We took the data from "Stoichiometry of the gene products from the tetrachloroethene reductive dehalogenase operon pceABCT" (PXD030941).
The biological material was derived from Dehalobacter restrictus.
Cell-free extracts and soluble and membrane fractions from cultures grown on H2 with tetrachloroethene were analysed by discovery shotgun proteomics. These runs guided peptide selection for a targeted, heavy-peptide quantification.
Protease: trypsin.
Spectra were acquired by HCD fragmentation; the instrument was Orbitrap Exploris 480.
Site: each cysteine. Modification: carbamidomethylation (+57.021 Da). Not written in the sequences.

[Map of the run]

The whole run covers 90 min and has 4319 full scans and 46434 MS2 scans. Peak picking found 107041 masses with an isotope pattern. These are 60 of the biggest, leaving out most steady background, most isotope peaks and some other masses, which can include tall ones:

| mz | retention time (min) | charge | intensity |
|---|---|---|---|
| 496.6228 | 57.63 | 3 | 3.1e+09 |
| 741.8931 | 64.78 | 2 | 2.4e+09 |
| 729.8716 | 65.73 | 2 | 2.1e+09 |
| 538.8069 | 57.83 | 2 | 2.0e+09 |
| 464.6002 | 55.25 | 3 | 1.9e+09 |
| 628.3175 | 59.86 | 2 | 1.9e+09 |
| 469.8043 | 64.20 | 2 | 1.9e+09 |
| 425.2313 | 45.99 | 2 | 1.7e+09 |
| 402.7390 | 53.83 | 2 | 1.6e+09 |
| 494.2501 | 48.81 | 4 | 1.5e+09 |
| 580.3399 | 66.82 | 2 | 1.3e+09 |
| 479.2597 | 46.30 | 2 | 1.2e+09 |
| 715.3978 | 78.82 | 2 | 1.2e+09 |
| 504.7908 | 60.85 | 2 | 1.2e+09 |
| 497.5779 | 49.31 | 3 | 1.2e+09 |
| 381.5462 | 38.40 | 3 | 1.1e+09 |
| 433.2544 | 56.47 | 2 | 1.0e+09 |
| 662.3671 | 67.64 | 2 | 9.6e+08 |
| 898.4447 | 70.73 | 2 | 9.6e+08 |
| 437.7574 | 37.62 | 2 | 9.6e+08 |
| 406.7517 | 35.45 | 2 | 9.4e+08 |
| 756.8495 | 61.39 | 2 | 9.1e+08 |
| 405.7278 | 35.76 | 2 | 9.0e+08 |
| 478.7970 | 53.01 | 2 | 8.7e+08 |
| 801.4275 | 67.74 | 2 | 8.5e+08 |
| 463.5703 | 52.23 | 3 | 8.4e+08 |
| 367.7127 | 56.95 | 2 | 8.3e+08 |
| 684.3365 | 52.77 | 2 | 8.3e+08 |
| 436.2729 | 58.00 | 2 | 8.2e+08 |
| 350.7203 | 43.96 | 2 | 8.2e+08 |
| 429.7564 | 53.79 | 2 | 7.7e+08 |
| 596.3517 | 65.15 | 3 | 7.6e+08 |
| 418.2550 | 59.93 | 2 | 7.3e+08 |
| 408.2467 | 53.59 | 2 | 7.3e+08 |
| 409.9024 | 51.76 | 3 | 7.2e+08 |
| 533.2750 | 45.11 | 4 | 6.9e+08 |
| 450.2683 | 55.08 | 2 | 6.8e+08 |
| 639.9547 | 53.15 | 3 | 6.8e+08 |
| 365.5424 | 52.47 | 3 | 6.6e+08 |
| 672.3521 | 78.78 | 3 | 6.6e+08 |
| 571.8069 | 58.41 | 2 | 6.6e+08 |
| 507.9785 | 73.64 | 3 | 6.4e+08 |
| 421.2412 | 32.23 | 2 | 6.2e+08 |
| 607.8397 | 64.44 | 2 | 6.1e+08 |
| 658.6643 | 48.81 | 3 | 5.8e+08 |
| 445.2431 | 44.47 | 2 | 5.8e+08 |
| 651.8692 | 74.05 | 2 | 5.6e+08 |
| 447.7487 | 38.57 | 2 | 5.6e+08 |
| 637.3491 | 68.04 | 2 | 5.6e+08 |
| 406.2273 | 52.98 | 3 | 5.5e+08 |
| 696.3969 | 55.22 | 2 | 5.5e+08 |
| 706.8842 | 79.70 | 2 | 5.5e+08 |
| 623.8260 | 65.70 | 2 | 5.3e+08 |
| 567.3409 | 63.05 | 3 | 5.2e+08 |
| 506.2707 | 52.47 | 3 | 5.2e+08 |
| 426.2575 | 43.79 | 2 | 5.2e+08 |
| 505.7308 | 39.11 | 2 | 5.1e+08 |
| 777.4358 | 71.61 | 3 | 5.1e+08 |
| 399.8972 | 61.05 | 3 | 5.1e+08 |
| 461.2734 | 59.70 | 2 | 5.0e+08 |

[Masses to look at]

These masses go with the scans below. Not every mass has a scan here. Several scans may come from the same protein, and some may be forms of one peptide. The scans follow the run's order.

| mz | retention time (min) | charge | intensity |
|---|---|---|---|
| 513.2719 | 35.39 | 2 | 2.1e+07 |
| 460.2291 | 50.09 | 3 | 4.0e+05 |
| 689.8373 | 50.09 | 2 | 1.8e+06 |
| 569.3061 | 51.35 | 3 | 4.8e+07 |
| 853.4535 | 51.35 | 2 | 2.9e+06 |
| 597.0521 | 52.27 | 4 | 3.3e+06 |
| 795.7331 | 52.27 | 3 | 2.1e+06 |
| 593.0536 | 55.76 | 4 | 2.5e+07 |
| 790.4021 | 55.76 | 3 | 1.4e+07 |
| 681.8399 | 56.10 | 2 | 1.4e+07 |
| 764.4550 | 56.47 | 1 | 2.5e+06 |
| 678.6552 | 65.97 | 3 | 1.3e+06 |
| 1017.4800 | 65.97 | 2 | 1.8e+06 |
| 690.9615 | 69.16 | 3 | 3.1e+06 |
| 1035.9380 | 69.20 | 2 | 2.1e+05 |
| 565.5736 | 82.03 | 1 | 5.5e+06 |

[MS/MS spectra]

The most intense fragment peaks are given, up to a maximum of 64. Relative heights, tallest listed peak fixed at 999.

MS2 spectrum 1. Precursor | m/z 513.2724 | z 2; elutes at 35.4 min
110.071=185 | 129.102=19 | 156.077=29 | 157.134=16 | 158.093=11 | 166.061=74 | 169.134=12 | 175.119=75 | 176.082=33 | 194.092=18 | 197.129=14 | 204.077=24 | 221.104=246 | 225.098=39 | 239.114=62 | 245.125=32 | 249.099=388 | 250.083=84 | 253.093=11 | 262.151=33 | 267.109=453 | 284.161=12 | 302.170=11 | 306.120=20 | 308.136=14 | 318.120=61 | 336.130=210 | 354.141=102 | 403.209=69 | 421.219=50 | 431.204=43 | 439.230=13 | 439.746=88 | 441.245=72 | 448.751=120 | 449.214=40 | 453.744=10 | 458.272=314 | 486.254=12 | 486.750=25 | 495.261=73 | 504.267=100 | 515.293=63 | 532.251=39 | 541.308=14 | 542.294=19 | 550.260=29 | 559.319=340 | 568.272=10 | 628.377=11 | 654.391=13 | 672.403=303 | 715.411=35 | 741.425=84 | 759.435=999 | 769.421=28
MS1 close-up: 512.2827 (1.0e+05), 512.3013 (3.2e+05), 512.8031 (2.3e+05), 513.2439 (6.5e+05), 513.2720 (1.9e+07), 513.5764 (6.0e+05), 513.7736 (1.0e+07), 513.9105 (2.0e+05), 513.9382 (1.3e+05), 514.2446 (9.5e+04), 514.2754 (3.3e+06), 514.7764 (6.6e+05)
First choice: EHSITPVSR
Assignment confidence: 99%
Protein: Trigger factor (tig, A0A857DJN7)
Peak labels: 110.071 is immonium H; 158.093 is y1-NH3; 169.134 is internal PV-CO; 175.119 is y1; 197.129 is internal PV; 225.098 is internal HS; 239.114 is a2; 245.125 is y2-NH3; 249.099 is b2-H2O; 262.151 is y2; 267.109 is b2; 284.161 is internal PVS; 302.170 is internal SIT; 336.130 is b3-H2O; 354.141 is b3; 439.230 is internal HSIT; 439.746 is y8-H2O^2; 441.245 is y4-NH3; 448.751 is y8^2; 449.214 is b4-H2O; 458.272 is y4; 504.267 is precursor-H2O^2; 541.308 is y5-H2O; 542.294 is y5-NH3; 550.260 is b5-H2O; 559.319 is y5; 568.272 is b5; 654.391 is y6-H2O; 672.403 is y6; 741.425 is y7-H2O; 759.435 is y7

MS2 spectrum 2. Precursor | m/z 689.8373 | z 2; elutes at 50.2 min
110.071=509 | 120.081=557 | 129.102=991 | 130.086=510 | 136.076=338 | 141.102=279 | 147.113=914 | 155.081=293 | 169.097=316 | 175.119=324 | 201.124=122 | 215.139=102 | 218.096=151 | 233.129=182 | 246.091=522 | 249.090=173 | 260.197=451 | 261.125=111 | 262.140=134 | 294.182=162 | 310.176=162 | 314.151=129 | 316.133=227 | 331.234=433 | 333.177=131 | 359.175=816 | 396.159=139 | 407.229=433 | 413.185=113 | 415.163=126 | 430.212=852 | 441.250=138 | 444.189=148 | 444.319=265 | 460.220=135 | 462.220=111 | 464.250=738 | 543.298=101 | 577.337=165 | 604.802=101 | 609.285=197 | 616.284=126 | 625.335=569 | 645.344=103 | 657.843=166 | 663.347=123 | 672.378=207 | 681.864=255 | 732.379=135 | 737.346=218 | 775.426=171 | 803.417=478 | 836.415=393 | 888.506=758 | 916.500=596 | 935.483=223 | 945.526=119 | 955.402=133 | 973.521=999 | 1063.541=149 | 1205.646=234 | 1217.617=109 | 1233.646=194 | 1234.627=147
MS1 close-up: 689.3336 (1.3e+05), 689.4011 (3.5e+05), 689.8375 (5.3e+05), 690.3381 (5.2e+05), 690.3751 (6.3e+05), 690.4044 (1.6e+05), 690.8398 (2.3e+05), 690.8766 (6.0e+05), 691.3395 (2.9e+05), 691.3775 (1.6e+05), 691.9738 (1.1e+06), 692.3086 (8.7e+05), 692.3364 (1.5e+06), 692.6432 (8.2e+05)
First choice: PAM[Oxidation]QVVQFEADK
Assignment confidence: 99%
Protein: Trigger factor (tig, A0A857DJN7)
Peak labels: 120.081 is immonium F; 129.102 is y1-H2O; 130.086 is y1-NH3; 141.102 is a2; 147.113 is y1; 169.097 is b2; 262.140 is y2; 316.133 is b3; 333.177 is y3; 444.189 is b4; 462.220 is y4; 609.285 is y5; 737.346 is y6; 836.415 is y7; 935.483 is y8; 1063.541 is y9; 1217.617 is y11-CH4SO

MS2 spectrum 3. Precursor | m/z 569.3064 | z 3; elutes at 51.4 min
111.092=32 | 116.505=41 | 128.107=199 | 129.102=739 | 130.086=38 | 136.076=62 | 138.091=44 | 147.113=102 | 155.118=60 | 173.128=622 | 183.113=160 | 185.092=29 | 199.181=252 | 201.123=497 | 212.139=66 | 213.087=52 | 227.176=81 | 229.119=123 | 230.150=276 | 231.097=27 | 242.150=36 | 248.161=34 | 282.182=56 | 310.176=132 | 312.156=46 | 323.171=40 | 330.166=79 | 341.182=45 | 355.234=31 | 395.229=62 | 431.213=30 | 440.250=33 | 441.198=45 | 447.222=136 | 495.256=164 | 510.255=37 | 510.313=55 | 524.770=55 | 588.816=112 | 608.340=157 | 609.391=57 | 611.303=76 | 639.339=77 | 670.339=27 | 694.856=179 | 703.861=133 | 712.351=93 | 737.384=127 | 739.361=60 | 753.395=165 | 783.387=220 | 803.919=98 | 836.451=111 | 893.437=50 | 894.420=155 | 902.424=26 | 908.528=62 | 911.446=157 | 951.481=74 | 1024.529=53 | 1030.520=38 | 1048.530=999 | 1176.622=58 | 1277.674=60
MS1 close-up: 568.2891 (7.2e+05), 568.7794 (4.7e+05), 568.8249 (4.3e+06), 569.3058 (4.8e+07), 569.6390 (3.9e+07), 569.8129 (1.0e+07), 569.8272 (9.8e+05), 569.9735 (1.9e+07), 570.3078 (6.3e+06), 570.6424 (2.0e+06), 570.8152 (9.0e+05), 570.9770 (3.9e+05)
First choice: VTVETKPDVELGQYK
Assignment confidence: 99%
Protein: Trigger factor (tig, A0A857DJN7)
Peak labels: 129.102 is y1-H2O; 130.086 is y1-NH3; 136.076 is immonium Y; 147.113 is y1; 173.128 is a2; 183.113 is b2-H2O; 185.092 is internal PD-CO; 201.123 is b2; 212.139 is internal TK-H2O; 213.087 is internal PD; 229.119 is internal VE; 230.150 is internal TK; 231.097 is internal ET; 282.182 is b3-H2O; 310.176 is y2; 312.156 is internal PDV; 330.166 is internal TVE; 341.182 is internal KPD; 431.213 is internal TVET; 440.250 is internal KPDV; 441.198 is internal PDVE; 495.256 is y4; 524.770 is y9^2; 588.816 is y10^2; 608.340 is y5; 611.303 is internal PDVELG; 639.339 is y11^2; 694.856 is y12-H2O^2; 703.861 is y12^2; 737.384 is y6; 753.395 is y13^2; 803.919 is y14^2; 836.451 is y7; 951.481 is y8; 1030.520 is y9-H2O; 1048.530 is y9; 1176.622 is y10; 1277.674 is y11

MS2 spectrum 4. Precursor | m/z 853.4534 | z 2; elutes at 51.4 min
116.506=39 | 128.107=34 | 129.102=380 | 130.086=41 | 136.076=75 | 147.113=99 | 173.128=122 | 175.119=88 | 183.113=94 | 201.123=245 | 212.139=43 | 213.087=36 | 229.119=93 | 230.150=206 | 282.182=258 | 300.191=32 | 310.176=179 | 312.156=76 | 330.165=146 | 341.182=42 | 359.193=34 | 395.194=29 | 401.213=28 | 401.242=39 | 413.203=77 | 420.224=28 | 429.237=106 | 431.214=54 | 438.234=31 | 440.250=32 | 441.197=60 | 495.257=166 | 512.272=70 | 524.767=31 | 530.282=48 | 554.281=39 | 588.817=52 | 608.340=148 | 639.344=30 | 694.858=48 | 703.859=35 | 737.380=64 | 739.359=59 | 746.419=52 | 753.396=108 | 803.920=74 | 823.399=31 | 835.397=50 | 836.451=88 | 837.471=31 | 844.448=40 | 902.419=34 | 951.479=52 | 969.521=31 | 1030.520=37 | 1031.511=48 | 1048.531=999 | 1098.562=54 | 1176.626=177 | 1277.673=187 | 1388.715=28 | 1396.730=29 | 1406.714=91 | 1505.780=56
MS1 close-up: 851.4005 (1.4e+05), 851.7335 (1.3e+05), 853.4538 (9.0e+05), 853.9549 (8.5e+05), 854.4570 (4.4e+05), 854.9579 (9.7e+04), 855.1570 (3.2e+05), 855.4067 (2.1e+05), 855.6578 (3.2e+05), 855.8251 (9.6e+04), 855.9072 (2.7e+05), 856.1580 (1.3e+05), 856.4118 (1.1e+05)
Same neutral mass as scan 3, at another charge and at about the same time. Shared peaks include scan 3's y9^2, y10, y10^2, y11, y11^2, y12^2, y13^2 and y14^2.
First choice: VTVETKPDVELGQYK
Assignment confidence: 99%
Protein: Trigger factor (tig, A0A857DJN7)
Peak labels: 129.102 is y1-H2O; 130.086 is y1-NH3; 136.076 is immonium Y; 147.113 is y1; 173.128 is a2; 183.113 is b2-H2O; 201.123 is b2; 212.139 is internal TK-H2O; 213.087 is internal PD; 229.119 is internal VE; 230.150 is internal TK; 282.182 is b3-H2O; 300.191 is b3; 310.176 is y2; 312.156 is internal PDV; 330.165 is internal TVE; 341.182 is internal KPD; 359.193 is internal ETK; 401.242 is a4; 420.224 is y3-H2O; 429.237 is b4; 431.214 is internal TVET; 438.234 is y3; 440.250 is internal KPDV; 441.197 is internal PDVE; 495.257 is y4; 512.272 is b5-H2O; 524.767 is y9^2; 530.282 is b5; 554.281 is internal PDVEL; 588.817 is y10^2; 608.340 is y5; 639.344 is y11^2; 694.858 is y12-H2O^2; 703.859 is y12^2; 737.380 is y6; 753.396 is y13^2; 803.920 is y14^2; 836.451 is y7; 844.448 is precursor-H2O^2; 951.479 is y8; 969.521 is b9; 1030.520 is y9-H2O; 1031.511 is y9-NH3; 1048.531 is y9; 1098.562 is b10; 1176.626 is y10; 1277.673 is y11; 1388.715 is y12-H2O; 1396.730 is b13; 1406.714 is y12; 1505.780 is y13

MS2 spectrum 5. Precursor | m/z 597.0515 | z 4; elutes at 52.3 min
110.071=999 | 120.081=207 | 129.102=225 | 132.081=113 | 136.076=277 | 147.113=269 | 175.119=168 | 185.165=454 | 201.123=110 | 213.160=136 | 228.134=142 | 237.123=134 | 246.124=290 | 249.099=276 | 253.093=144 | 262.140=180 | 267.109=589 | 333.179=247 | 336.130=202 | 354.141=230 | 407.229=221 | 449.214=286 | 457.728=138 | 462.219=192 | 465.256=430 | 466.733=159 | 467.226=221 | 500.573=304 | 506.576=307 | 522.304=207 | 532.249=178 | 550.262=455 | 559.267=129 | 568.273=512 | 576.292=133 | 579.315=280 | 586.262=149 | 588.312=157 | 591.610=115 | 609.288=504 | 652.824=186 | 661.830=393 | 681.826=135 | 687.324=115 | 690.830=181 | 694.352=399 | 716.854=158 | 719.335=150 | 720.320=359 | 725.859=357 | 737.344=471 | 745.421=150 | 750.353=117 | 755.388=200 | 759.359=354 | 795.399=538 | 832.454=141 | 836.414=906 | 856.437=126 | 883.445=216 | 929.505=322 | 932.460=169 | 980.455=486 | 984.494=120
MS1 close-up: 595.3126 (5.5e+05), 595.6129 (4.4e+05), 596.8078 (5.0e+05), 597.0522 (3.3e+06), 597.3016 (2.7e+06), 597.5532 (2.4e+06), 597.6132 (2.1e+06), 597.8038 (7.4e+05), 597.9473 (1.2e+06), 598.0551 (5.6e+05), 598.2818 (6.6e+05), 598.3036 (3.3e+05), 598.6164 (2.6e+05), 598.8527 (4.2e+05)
Compared with scan 2, this peptide measures about 1006.52 Da heavier. Recurring here: that scan's y1, y2, y3, y4, y5, y6 and y7.
First choice: EHSITPVSRPAM[Oxidation]QVVQFEADK
Assignment confidence: 99%
Protein: Trigger factor (tig, A0A857DJN7)
Peak labels: 110.071 is immonium H; 120.081 is immonium F; 129.102 is y1-H2O; 147.113 is y1; 201.123 is internal SI; 228.134 is internal QV; 249.099 is b2-H2O; 262.140 is y2; 267.109 is b2; 333.179 is y3; 336.130 is b3-H2O; 354.141 is b3; 449.214 is b4-H2O; 462.219 is y4; 467.226 is b4; 550.262 is b5-H2O; 568.273 is b5; 588.312 is b11^2; 609.288 is y5; 652.824 is b12-H2O^2; 661.830 is b12^2; 716.854 is b13-H2O^2; 719.335 is y6-H2O; 720.320 is y6-NH3; 725.859 is b13^2; 737.344 is y6; 836.414 is y7
Probably mixed in: SWHDGLYHTGDLAYR [z=3] - 175.119 is y1; 522.304 is y4; 694.352 is y6; 795.399 is y7; 932.460 is y8

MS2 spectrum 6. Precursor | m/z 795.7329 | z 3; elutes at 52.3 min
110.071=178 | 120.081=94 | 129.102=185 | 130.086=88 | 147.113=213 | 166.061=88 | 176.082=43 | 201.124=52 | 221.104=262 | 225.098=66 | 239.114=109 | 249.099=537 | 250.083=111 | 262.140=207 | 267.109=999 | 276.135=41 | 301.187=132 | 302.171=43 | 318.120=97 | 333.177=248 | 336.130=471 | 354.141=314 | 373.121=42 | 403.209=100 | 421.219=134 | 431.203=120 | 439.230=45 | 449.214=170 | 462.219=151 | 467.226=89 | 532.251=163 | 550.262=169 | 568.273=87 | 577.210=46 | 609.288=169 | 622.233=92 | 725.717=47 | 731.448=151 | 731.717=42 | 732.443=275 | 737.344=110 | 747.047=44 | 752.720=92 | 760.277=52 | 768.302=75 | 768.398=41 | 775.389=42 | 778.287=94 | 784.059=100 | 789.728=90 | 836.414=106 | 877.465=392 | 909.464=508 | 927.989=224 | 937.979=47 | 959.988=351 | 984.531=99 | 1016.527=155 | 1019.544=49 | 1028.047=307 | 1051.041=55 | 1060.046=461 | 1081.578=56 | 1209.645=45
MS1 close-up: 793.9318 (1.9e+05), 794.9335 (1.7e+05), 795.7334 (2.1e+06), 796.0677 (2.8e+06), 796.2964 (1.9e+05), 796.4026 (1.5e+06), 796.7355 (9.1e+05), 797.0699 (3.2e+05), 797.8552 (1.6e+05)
Same neutral mass as scan 5, in a different charge state and at about the same time. Recurring here: scan 5's b5, y1, y2, y3, y4, y5, y6 and y7.
First choice: EHSITPVSRPAM[Oxidation]QVVQFEADK
Assignment confidence: 99%
Protein: Trigger factor (tig, A0A857DJN7)
Peak labels: 110.071 is immonium H; 120.081 is immonium F; 129.102 is y1-H2O; 130.086 is y1-NH3; 147.113 is y1; 201.124 is internal SI; 225.098 is internal HS; 239.114 is a2; 249.099 is b2-H2O; 262.140 is y2; 267.109 is b2; 276.135 is internal QF; 302.171 is internal SIT; 333.177 is y3; 336.130 is b3-H2O; 354.141 is b3; 439.230 is a4; 449.214 is b4-H2O; 462.219 is y4; 467.226 is b4; 550.262 is b5-H2O; 568.273 is b5; 609.288 is y5; 737.344 is y6; 752.720 is y20^3; 775.389 is b14^2; 789.728 is precursor-H2O^3; 836.414 is y7; 877.465 is y16-CH4SO^2; 909.464 is y16^2; 927.989 is y17-CH4SO^2; 959.988 is y17^2; 984.531 is y18-CH4SO^2; 1016.527 is y18^2; 1028.047 is y19-CH4SO^2; 1051.041 is y19-H2O^2; 1060.046 is y19^2

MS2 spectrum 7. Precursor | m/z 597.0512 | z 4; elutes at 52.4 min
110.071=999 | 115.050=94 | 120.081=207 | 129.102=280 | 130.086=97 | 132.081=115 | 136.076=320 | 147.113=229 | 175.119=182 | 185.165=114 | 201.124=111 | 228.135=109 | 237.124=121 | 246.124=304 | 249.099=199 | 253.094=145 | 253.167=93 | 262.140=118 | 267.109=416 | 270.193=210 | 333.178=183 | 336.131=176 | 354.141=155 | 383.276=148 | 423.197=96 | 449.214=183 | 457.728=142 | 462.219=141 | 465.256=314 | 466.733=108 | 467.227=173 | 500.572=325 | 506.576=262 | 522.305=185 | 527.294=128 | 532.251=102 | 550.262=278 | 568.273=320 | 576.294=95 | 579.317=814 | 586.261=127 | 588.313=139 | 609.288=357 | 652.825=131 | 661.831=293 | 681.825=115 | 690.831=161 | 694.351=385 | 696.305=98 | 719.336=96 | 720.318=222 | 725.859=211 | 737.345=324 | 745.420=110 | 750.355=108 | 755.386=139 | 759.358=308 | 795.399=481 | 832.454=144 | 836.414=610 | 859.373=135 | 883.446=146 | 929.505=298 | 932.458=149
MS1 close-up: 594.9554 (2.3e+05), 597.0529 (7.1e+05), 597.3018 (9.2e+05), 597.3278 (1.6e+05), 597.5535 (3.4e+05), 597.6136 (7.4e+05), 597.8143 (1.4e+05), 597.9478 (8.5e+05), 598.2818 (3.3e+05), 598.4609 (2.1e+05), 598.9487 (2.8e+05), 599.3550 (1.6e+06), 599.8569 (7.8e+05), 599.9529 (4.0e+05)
Same neutral mass as scan 6, in a different charge state and at about the same time. Shared peaks include that scan's b5, y1, y2, y3, y4, y5, y6 and y7.
First choice: EHSITPVSRPAM[Oxidation]QVVQFEADK
Assignment confidence: 99%
Protein: Trigger factor (tig, A0A857DJN7)
Peak labels: 110.071 is immonium H; 120.081 is immonium F; 129.102 is y1-H2O; 130.086 is y1-NH3; 147.113 is y1; 201.124 is internal SI; 228.135 is internal QV; 249.099 is b2-H2O; 262.140 is y2; 267.109 is b2; 333.178 is y3; 336.131 is b3-H2O; 354.141 is b3; 449.214 is b4-H2O; 462.219 is y4; 467.227 is b4; 550.262 is b5-H2O; 568.273 is b5; 588.313 is b11^2; 609.288 is y5; 652.825 is b12-H2O^2; 661.831 is b12^2; 719.336 is y6-H2O; 720.318 is y6-NH3; 725.859 is b13^2; 737.345 is y6; 836.414 is y7
Probably mixed in: SWHDGLYHTGDLAYR [z=3] - 175.119 is y1; 522.305 is y4; 694.351 is y6; 696.305 is b6; 795.399 is y7; 859.373 is b7; 932.458 is y8

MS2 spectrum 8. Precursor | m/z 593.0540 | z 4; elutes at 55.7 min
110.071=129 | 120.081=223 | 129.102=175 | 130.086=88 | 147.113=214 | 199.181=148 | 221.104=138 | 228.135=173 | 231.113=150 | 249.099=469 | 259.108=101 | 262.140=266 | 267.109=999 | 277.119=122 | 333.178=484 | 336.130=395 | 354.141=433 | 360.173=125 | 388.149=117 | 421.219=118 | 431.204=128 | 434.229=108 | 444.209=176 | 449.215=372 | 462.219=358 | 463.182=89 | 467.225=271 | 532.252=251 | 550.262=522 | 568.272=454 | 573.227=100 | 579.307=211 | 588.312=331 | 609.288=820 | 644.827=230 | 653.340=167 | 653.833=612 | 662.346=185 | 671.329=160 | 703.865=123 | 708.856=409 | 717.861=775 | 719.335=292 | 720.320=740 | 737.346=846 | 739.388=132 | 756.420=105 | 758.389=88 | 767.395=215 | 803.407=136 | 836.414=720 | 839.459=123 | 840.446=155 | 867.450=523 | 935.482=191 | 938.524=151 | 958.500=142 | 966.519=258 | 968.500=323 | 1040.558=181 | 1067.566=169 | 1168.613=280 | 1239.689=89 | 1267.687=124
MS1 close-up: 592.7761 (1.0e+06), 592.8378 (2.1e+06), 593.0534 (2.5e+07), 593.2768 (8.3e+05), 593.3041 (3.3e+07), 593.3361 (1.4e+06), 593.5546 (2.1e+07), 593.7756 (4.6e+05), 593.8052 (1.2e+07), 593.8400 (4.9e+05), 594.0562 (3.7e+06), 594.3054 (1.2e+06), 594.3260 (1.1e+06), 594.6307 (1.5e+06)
Relative to scan 7, this peptide measures about 15.99 Da lighter. Shared peaks include that scan's b11^2, y1, y2, y3, y4, y5, y6 and y7. Moved by the same mass, divided by the ion's charge: scan 7's b12^2 to 653.833, b13^2 to 717.861.
First choice: EHSITPVSRPAMQVVQFEADK
Assignment confidence: 99%
Protein: Trigger factor (tig, A0A857DJN7)
Peak labels: 110.071 is immonium H; 120.081 is immonium F; 129.102 is y1-H2O; 130.086 is y1-NH3; 147.113 is y1; 228.135 is internal QV; 249.099 is b2-H2O; 259.108 is internal FE-H2O; 262.140 is y2; 267.109 is b2; 277.119 is internal FE; 333.178 is y3; 336.130 is b3-H2O; 354.141 is b3; 360.173 is y6-H2O^2; 444.209 is y4-H2O; 449.215 is b4-H2O; 462.219 is y4; 463.182 is internal FEAD; 467.225 is b4; 550.262 is b5-H2O; 568.272 is b5; 579.307 is b11-H2O^2; 588.312 is b11^2; 609.288 is y5; 644.827 is b12-H2O^2; 653.833 is b12^2; 708.856 is b13-H2O^2; 717.861 is b13^2; 719.335 is y6-H2O; 720.320 is y6-NH3; 737.346 is y6; 758.389 is b14-H2O^2; 767.395 is b14^2; 803.407 is y14^2; 836.414 is y7; 935.482 is y8

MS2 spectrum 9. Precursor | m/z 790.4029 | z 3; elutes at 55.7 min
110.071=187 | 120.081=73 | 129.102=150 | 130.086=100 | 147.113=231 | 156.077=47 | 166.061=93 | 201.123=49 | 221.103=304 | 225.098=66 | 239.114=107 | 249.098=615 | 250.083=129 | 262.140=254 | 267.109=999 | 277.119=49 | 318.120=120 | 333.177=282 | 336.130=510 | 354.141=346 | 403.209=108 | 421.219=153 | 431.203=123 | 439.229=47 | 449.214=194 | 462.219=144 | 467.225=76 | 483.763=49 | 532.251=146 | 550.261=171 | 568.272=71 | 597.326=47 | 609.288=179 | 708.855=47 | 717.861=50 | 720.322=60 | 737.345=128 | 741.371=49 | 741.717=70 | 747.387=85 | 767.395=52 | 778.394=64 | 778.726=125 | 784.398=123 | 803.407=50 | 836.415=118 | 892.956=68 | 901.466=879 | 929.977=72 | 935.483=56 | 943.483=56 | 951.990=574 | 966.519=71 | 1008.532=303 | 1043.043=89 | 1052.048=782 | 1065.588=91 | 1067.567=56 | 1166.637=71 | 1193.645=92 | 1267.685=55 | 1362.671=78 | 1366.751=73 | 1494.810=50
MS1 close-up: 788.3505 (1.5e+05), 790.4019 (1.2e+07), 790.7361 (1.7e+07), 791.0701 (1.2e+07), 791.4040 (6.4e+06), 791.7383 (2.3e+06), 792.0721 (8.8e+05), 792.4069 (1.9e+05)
The same neutral mass as scan 8, at another charge and at about the same time. The peaks in common include that scan's y2, y3, y4, y5, y6, y7, y8 and y14^2.
First choice: EHSITPVSRPAMQVVQFEADK
Assignment confidence: 99%
Protein: Trigger factor (tig, A0A857DJN7)
Peak labels: 110.071 is immonium H; 120.081 is immonium F; 129.102 is y1-H2O; 130.086 is y1-NH3; 147.113 is y1; 201.123 is internal SI; 225.098 is internal HS; 239.114 is a2; 249.098 is b2-H2O; 262.140 is y2; 267.109 is b2; 277.119 is internal FE; 333.177 is y3; 336.130 is b3-H2O; 354.141 is b3; 439.229 is a4; 449.214 is b4-H2O; 462.219 is y4; 467.225 is b4; 550.261 is b5-H2O; 568.272 is b5; 609.288 is y5; 708.855 is b13-H2O^2; 717.861 is b13^2; 720.322 is y6-NH3; 737.345 is y6; 747.387 is y20^3; 767.395 is b14^2; 784.398 is precursor-H2O^3; 803.407 is y14^2; 836.415 is y7; 892.956 is y16-NH3^2; 901.466 is y16^2; 935.483 is y8; 943.483 is y17-NH3^2; 951.990 is y17^2; 1008.532 is y18^2; 1043.043 is y19-H2O^2; 1052.048 is y19^2; 1362.671 is y12

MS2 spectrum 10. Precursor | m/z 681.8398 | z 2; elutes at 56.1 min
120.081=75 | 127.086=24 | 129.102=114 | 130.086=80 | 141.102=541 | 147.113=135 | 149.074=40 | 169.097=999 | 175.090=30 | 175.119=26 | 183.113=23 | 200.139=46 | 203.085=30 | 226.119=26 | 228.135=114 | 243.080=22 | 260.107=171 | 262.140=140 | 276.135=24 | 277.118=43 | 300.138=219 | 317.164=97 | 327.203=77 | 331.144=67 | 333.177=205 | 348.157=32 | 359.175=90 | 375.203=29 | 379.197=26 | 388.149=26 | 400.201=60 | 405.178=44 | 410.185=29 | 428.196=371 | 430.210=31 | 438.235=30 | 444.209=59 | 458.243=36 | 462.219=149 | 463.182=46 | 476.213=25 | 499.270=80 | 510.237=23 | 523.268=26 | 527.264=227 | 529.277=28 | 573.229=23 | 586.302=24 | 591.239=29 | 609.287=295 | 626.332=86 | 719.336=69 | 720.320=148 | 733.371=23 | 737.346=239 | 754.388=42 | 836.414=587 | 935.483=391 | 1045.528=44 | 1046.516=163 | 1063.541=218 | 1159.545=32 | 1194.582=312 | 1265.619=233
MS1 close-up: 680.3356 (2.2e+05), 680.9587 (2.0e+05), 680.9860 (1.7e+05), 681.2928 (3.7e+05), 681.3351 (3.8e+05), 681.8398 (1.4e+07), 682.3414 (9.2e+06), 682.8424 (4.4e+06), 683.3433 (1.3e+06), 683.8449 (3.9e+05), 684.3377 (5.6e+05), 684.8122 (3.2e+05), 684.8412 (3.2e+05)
Against scan 2, this peptide measures about 16.00 Da lighter. The peaks in common include scan 2's y2, y3, y4, y5, y6, y7, y8 and y9. Moved by the same mass: scan 2's b3 to 300.138, b4 to 428.196.
First choice: PAMQVVQFEADK
Assignment confidence: 99%
Protein: Trigger factor (tig, A0A857DJN7)
Peak labels: 120.081 is immonium F; 129.102 is y1-H2O; 130.086 is y1-NH3; 141.102 is a2; 147.113 is y1; 169.097 is b2; 175.090 is internal AM-CO; 200.139 is internal QV-CO; 203.085 is internal AM; 228.135 is internal QV; 260.107 is internal MQ; 262.140 is y2; 276.135 is internal QF; 277.118 is internal FE; 300.138 is b3; 327.203 is internal QVV; 331.144 is internal AMQ; 333.177 is y3; 348.157 is internal FEA; 359.175 is internal MQV; 375.203 is internal VQF; 400.201 is a4; 405.178 is internal QFE; 410.185 is b4-H2O; 428.196 is b4; 430.210 is internal AMQV; 444.209 is y4-H2O; 458.243 is internal MQVV; 462.219 is y4; 463.182 is internal FEAD; 476.213 is internal QFEA; 499.270 is a5; 510.237 is b5-NH3; 523.268 is y9-H2O^2; 527.264 is b5; 609.287 is y5; 626.332 is b6; 719.336 is y6-H2O; 720.320 is y6-NH3; 737.346 is y6; 754.388 is b7; 836.414 is y7; 935.483 is y8; 1045.528 is y9-H2O; 1046.516 is y9-NH3; 1063.541 is y9; 1194.582 is y10; 1265.619 is y11

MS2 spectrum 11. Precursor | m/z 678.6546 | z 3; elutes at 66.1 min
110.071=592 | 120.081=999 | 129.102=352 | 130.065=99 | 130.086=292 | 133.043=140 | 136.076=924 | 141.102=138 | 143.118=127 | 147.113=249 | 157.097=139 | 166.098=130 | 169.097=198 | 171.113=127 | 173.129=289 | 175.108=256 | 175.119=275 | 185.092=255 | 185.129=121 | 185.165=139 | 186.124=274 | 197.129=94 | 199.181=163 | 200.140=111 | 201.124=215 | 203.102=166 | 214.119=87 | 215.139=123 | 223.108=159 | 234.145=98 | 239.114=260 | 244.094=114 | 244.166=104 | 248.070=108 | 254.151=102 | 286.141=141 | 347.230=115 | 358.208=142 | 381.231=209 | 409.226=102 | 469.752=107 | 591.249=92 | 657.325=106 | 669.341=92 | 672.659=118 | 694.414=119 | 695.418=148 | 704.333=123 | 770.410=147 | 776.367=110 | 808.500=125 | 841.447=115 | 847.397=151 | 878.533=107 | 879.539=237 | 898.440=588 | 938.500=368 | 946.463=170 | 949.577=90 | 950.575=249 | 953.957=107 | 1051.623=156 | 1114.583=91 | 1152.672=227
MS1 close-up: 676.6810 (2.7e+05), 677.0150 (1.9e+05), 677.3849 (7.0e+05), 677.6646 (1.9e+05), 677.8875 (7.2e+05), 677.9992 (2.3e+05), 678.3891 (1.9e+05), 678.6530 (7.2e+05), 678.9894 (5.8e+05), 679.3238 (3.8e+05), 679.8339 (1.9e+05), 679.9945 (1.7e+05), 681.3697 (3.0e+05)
First choice: NEVM[Oxidation]EQVSYPALFEAYK
Assignment confidence: 90%
Protein: Trigger factor (tig, A0A857DJN7)
Peak labels: 120.081 is immonium F; 129.102 is y1-H2O; 130.086 is y1-NH3; 136.076 is immonium Y; 147.113 is y1; 244.094 is b2; 469.752 is y8^2; 657.325 is y5; 672.659 is precursor-H2O^3; 770.410 is y6; 841.447 is y7; 938.500 is y8
Probably mixed in: TTTTAAITFVLSK [z=2] - 203.102 is b2; 234.145 is y2; 347.230 is y3; 694.414 is y6; 878.533 is y8; 949.577 is y9

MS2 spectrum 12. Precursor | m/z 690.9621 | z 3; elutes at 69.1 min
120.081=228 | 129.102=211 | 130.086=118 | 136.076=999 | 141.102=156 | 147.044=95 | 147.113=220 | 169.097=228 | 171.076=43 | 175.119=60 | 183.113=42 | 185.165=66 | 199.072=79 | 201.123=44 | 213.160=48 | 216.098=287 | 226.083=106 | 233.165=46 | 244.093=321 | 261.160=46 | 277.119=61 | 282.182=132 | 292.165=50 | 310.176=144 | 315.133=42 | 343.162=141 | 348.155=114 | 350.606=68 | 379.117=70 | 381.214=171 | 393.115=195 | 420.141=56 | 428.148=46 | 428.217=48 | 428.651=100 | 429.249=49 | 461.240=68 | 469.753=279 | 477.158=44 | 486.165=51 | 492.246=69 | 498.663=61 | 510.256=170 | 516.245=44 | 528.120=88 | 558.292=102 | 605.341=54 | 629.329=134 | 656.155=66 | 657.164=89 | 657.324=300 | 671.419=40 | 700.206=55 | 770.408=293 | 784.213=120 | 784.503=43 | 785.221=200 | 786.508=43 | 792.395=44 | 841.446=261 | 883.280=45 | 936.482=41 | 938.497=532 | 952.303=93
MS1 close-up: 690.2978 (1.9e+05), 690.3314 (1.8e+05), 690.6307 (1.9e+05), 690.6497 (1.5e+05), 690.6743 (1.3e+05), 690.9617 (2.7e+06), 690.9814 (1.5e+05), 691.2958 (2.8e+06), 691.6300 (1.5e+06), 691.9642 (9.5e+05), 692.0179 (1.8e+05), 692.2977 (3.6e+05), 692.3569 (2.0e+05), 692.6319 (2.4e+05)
Relative to scan 11, the neutral mass is about 36.92 Da heavier. Shared peaks include scan 11's b2, y1, y5, y6, y7, y8 and y8^2.
First choice: NEVMEQVSYPALFEAYK + an iron(III) ion in place of three protons (+52.911 Da) (site open)
Assignment confidence: 90%
Protein: Trigger factor (tig, A0A857DJN7)
Peak labels: 120.081 is immonium F; 129.102 is y1-H2O; 130.086 is y1-NH3; 136.076 is immonium Y; 141.102 is internal PA-CO; 147.113 is y1; 169.097 is internal PA; 216.098 is a2; 226.083 is b2-H2O; 233.165 is internal LF-CO; 244.093 is b2; 261.160 is internal LF; 277.119 is internal FE; 282.182 is internal PAL; 292.165 is y2-H2O; 310.176 is y2; 343.162 is b3; 348.155 is internal SYP; 381.214 is y3; 429.249 is internal PALF; 461.240 is y8-NH3^2; 469.753 is y8^2; 492.246 is y4-H2O; 510.256 is y4; 558.292 is internal PALFE; 629.329 is internal PALFEA; 656.155 is b5; 657.324 is y5; 770.408 is y6; 784.213 is b6; 841.446 is y7; 883.280 is b7; 938.497 is y8; 952.303 is b8-H2O

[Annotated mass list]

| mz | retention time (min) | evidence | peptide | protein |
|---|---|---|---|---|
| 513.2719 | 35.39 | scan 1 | EHSITPVSR | tig |
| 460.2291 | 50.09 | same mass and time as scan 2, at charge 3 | PAM[Oxidation]QVVQFEADK | tig |
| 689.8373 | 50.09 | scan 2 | PAM[Oxidation]QVVQFEADK | tig |
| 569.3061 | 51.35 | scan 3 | VTVETKPDVELGQYK | tig |
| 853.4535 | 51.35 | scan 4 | VTVETKPDVELGQYK | tig |
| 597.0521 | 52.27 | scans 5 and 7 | EHSITPVSRPAM[Oxidation]QVVQFEADK | tig |
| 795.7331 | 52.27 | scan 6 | EHSITPVSRPAM[Oxidation]QVVQFEADK | tig |
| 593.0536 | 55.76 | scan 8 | EHSITPVSRPAMQVVQFEADK | tig |
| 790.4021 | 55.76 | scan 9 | EHSITPVSRPAMQVVQFEADK | tig |
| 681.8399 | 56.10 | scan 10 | PAMQVVQFEADK | tig |
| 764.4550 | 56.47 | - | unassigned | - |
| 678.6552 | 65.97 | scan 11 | NEVM[Oxidation]EQVSYPALFEAYK | tig |
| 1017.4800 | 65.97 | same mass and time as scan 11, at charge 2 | NEVM[Oxidation]EQVSYPALFEAYK | tig |
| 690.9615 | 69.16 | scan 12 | NEVMEQVSYPALFEAYK, carrying an iron(III) ion in place of three protons (+52.911 Da) at an undetermined site | tig |
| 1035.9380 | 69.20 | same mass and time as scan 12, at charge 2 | NEVMEQVSYPALFEAYK with an iron(III) ion in place of three protons (+52.911 Da) (unlocalised) | tig |
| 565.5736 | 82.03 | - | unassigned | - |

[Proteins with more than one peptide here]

- Scans 1, 2, 3, 4, 5, 6, 7, 8, 9, 10, 11 and 12: 5 peptides of Trigger factor (tig, A0A857DJN7). These scans cover residues 65-102 and 108-122 of its 449 residues.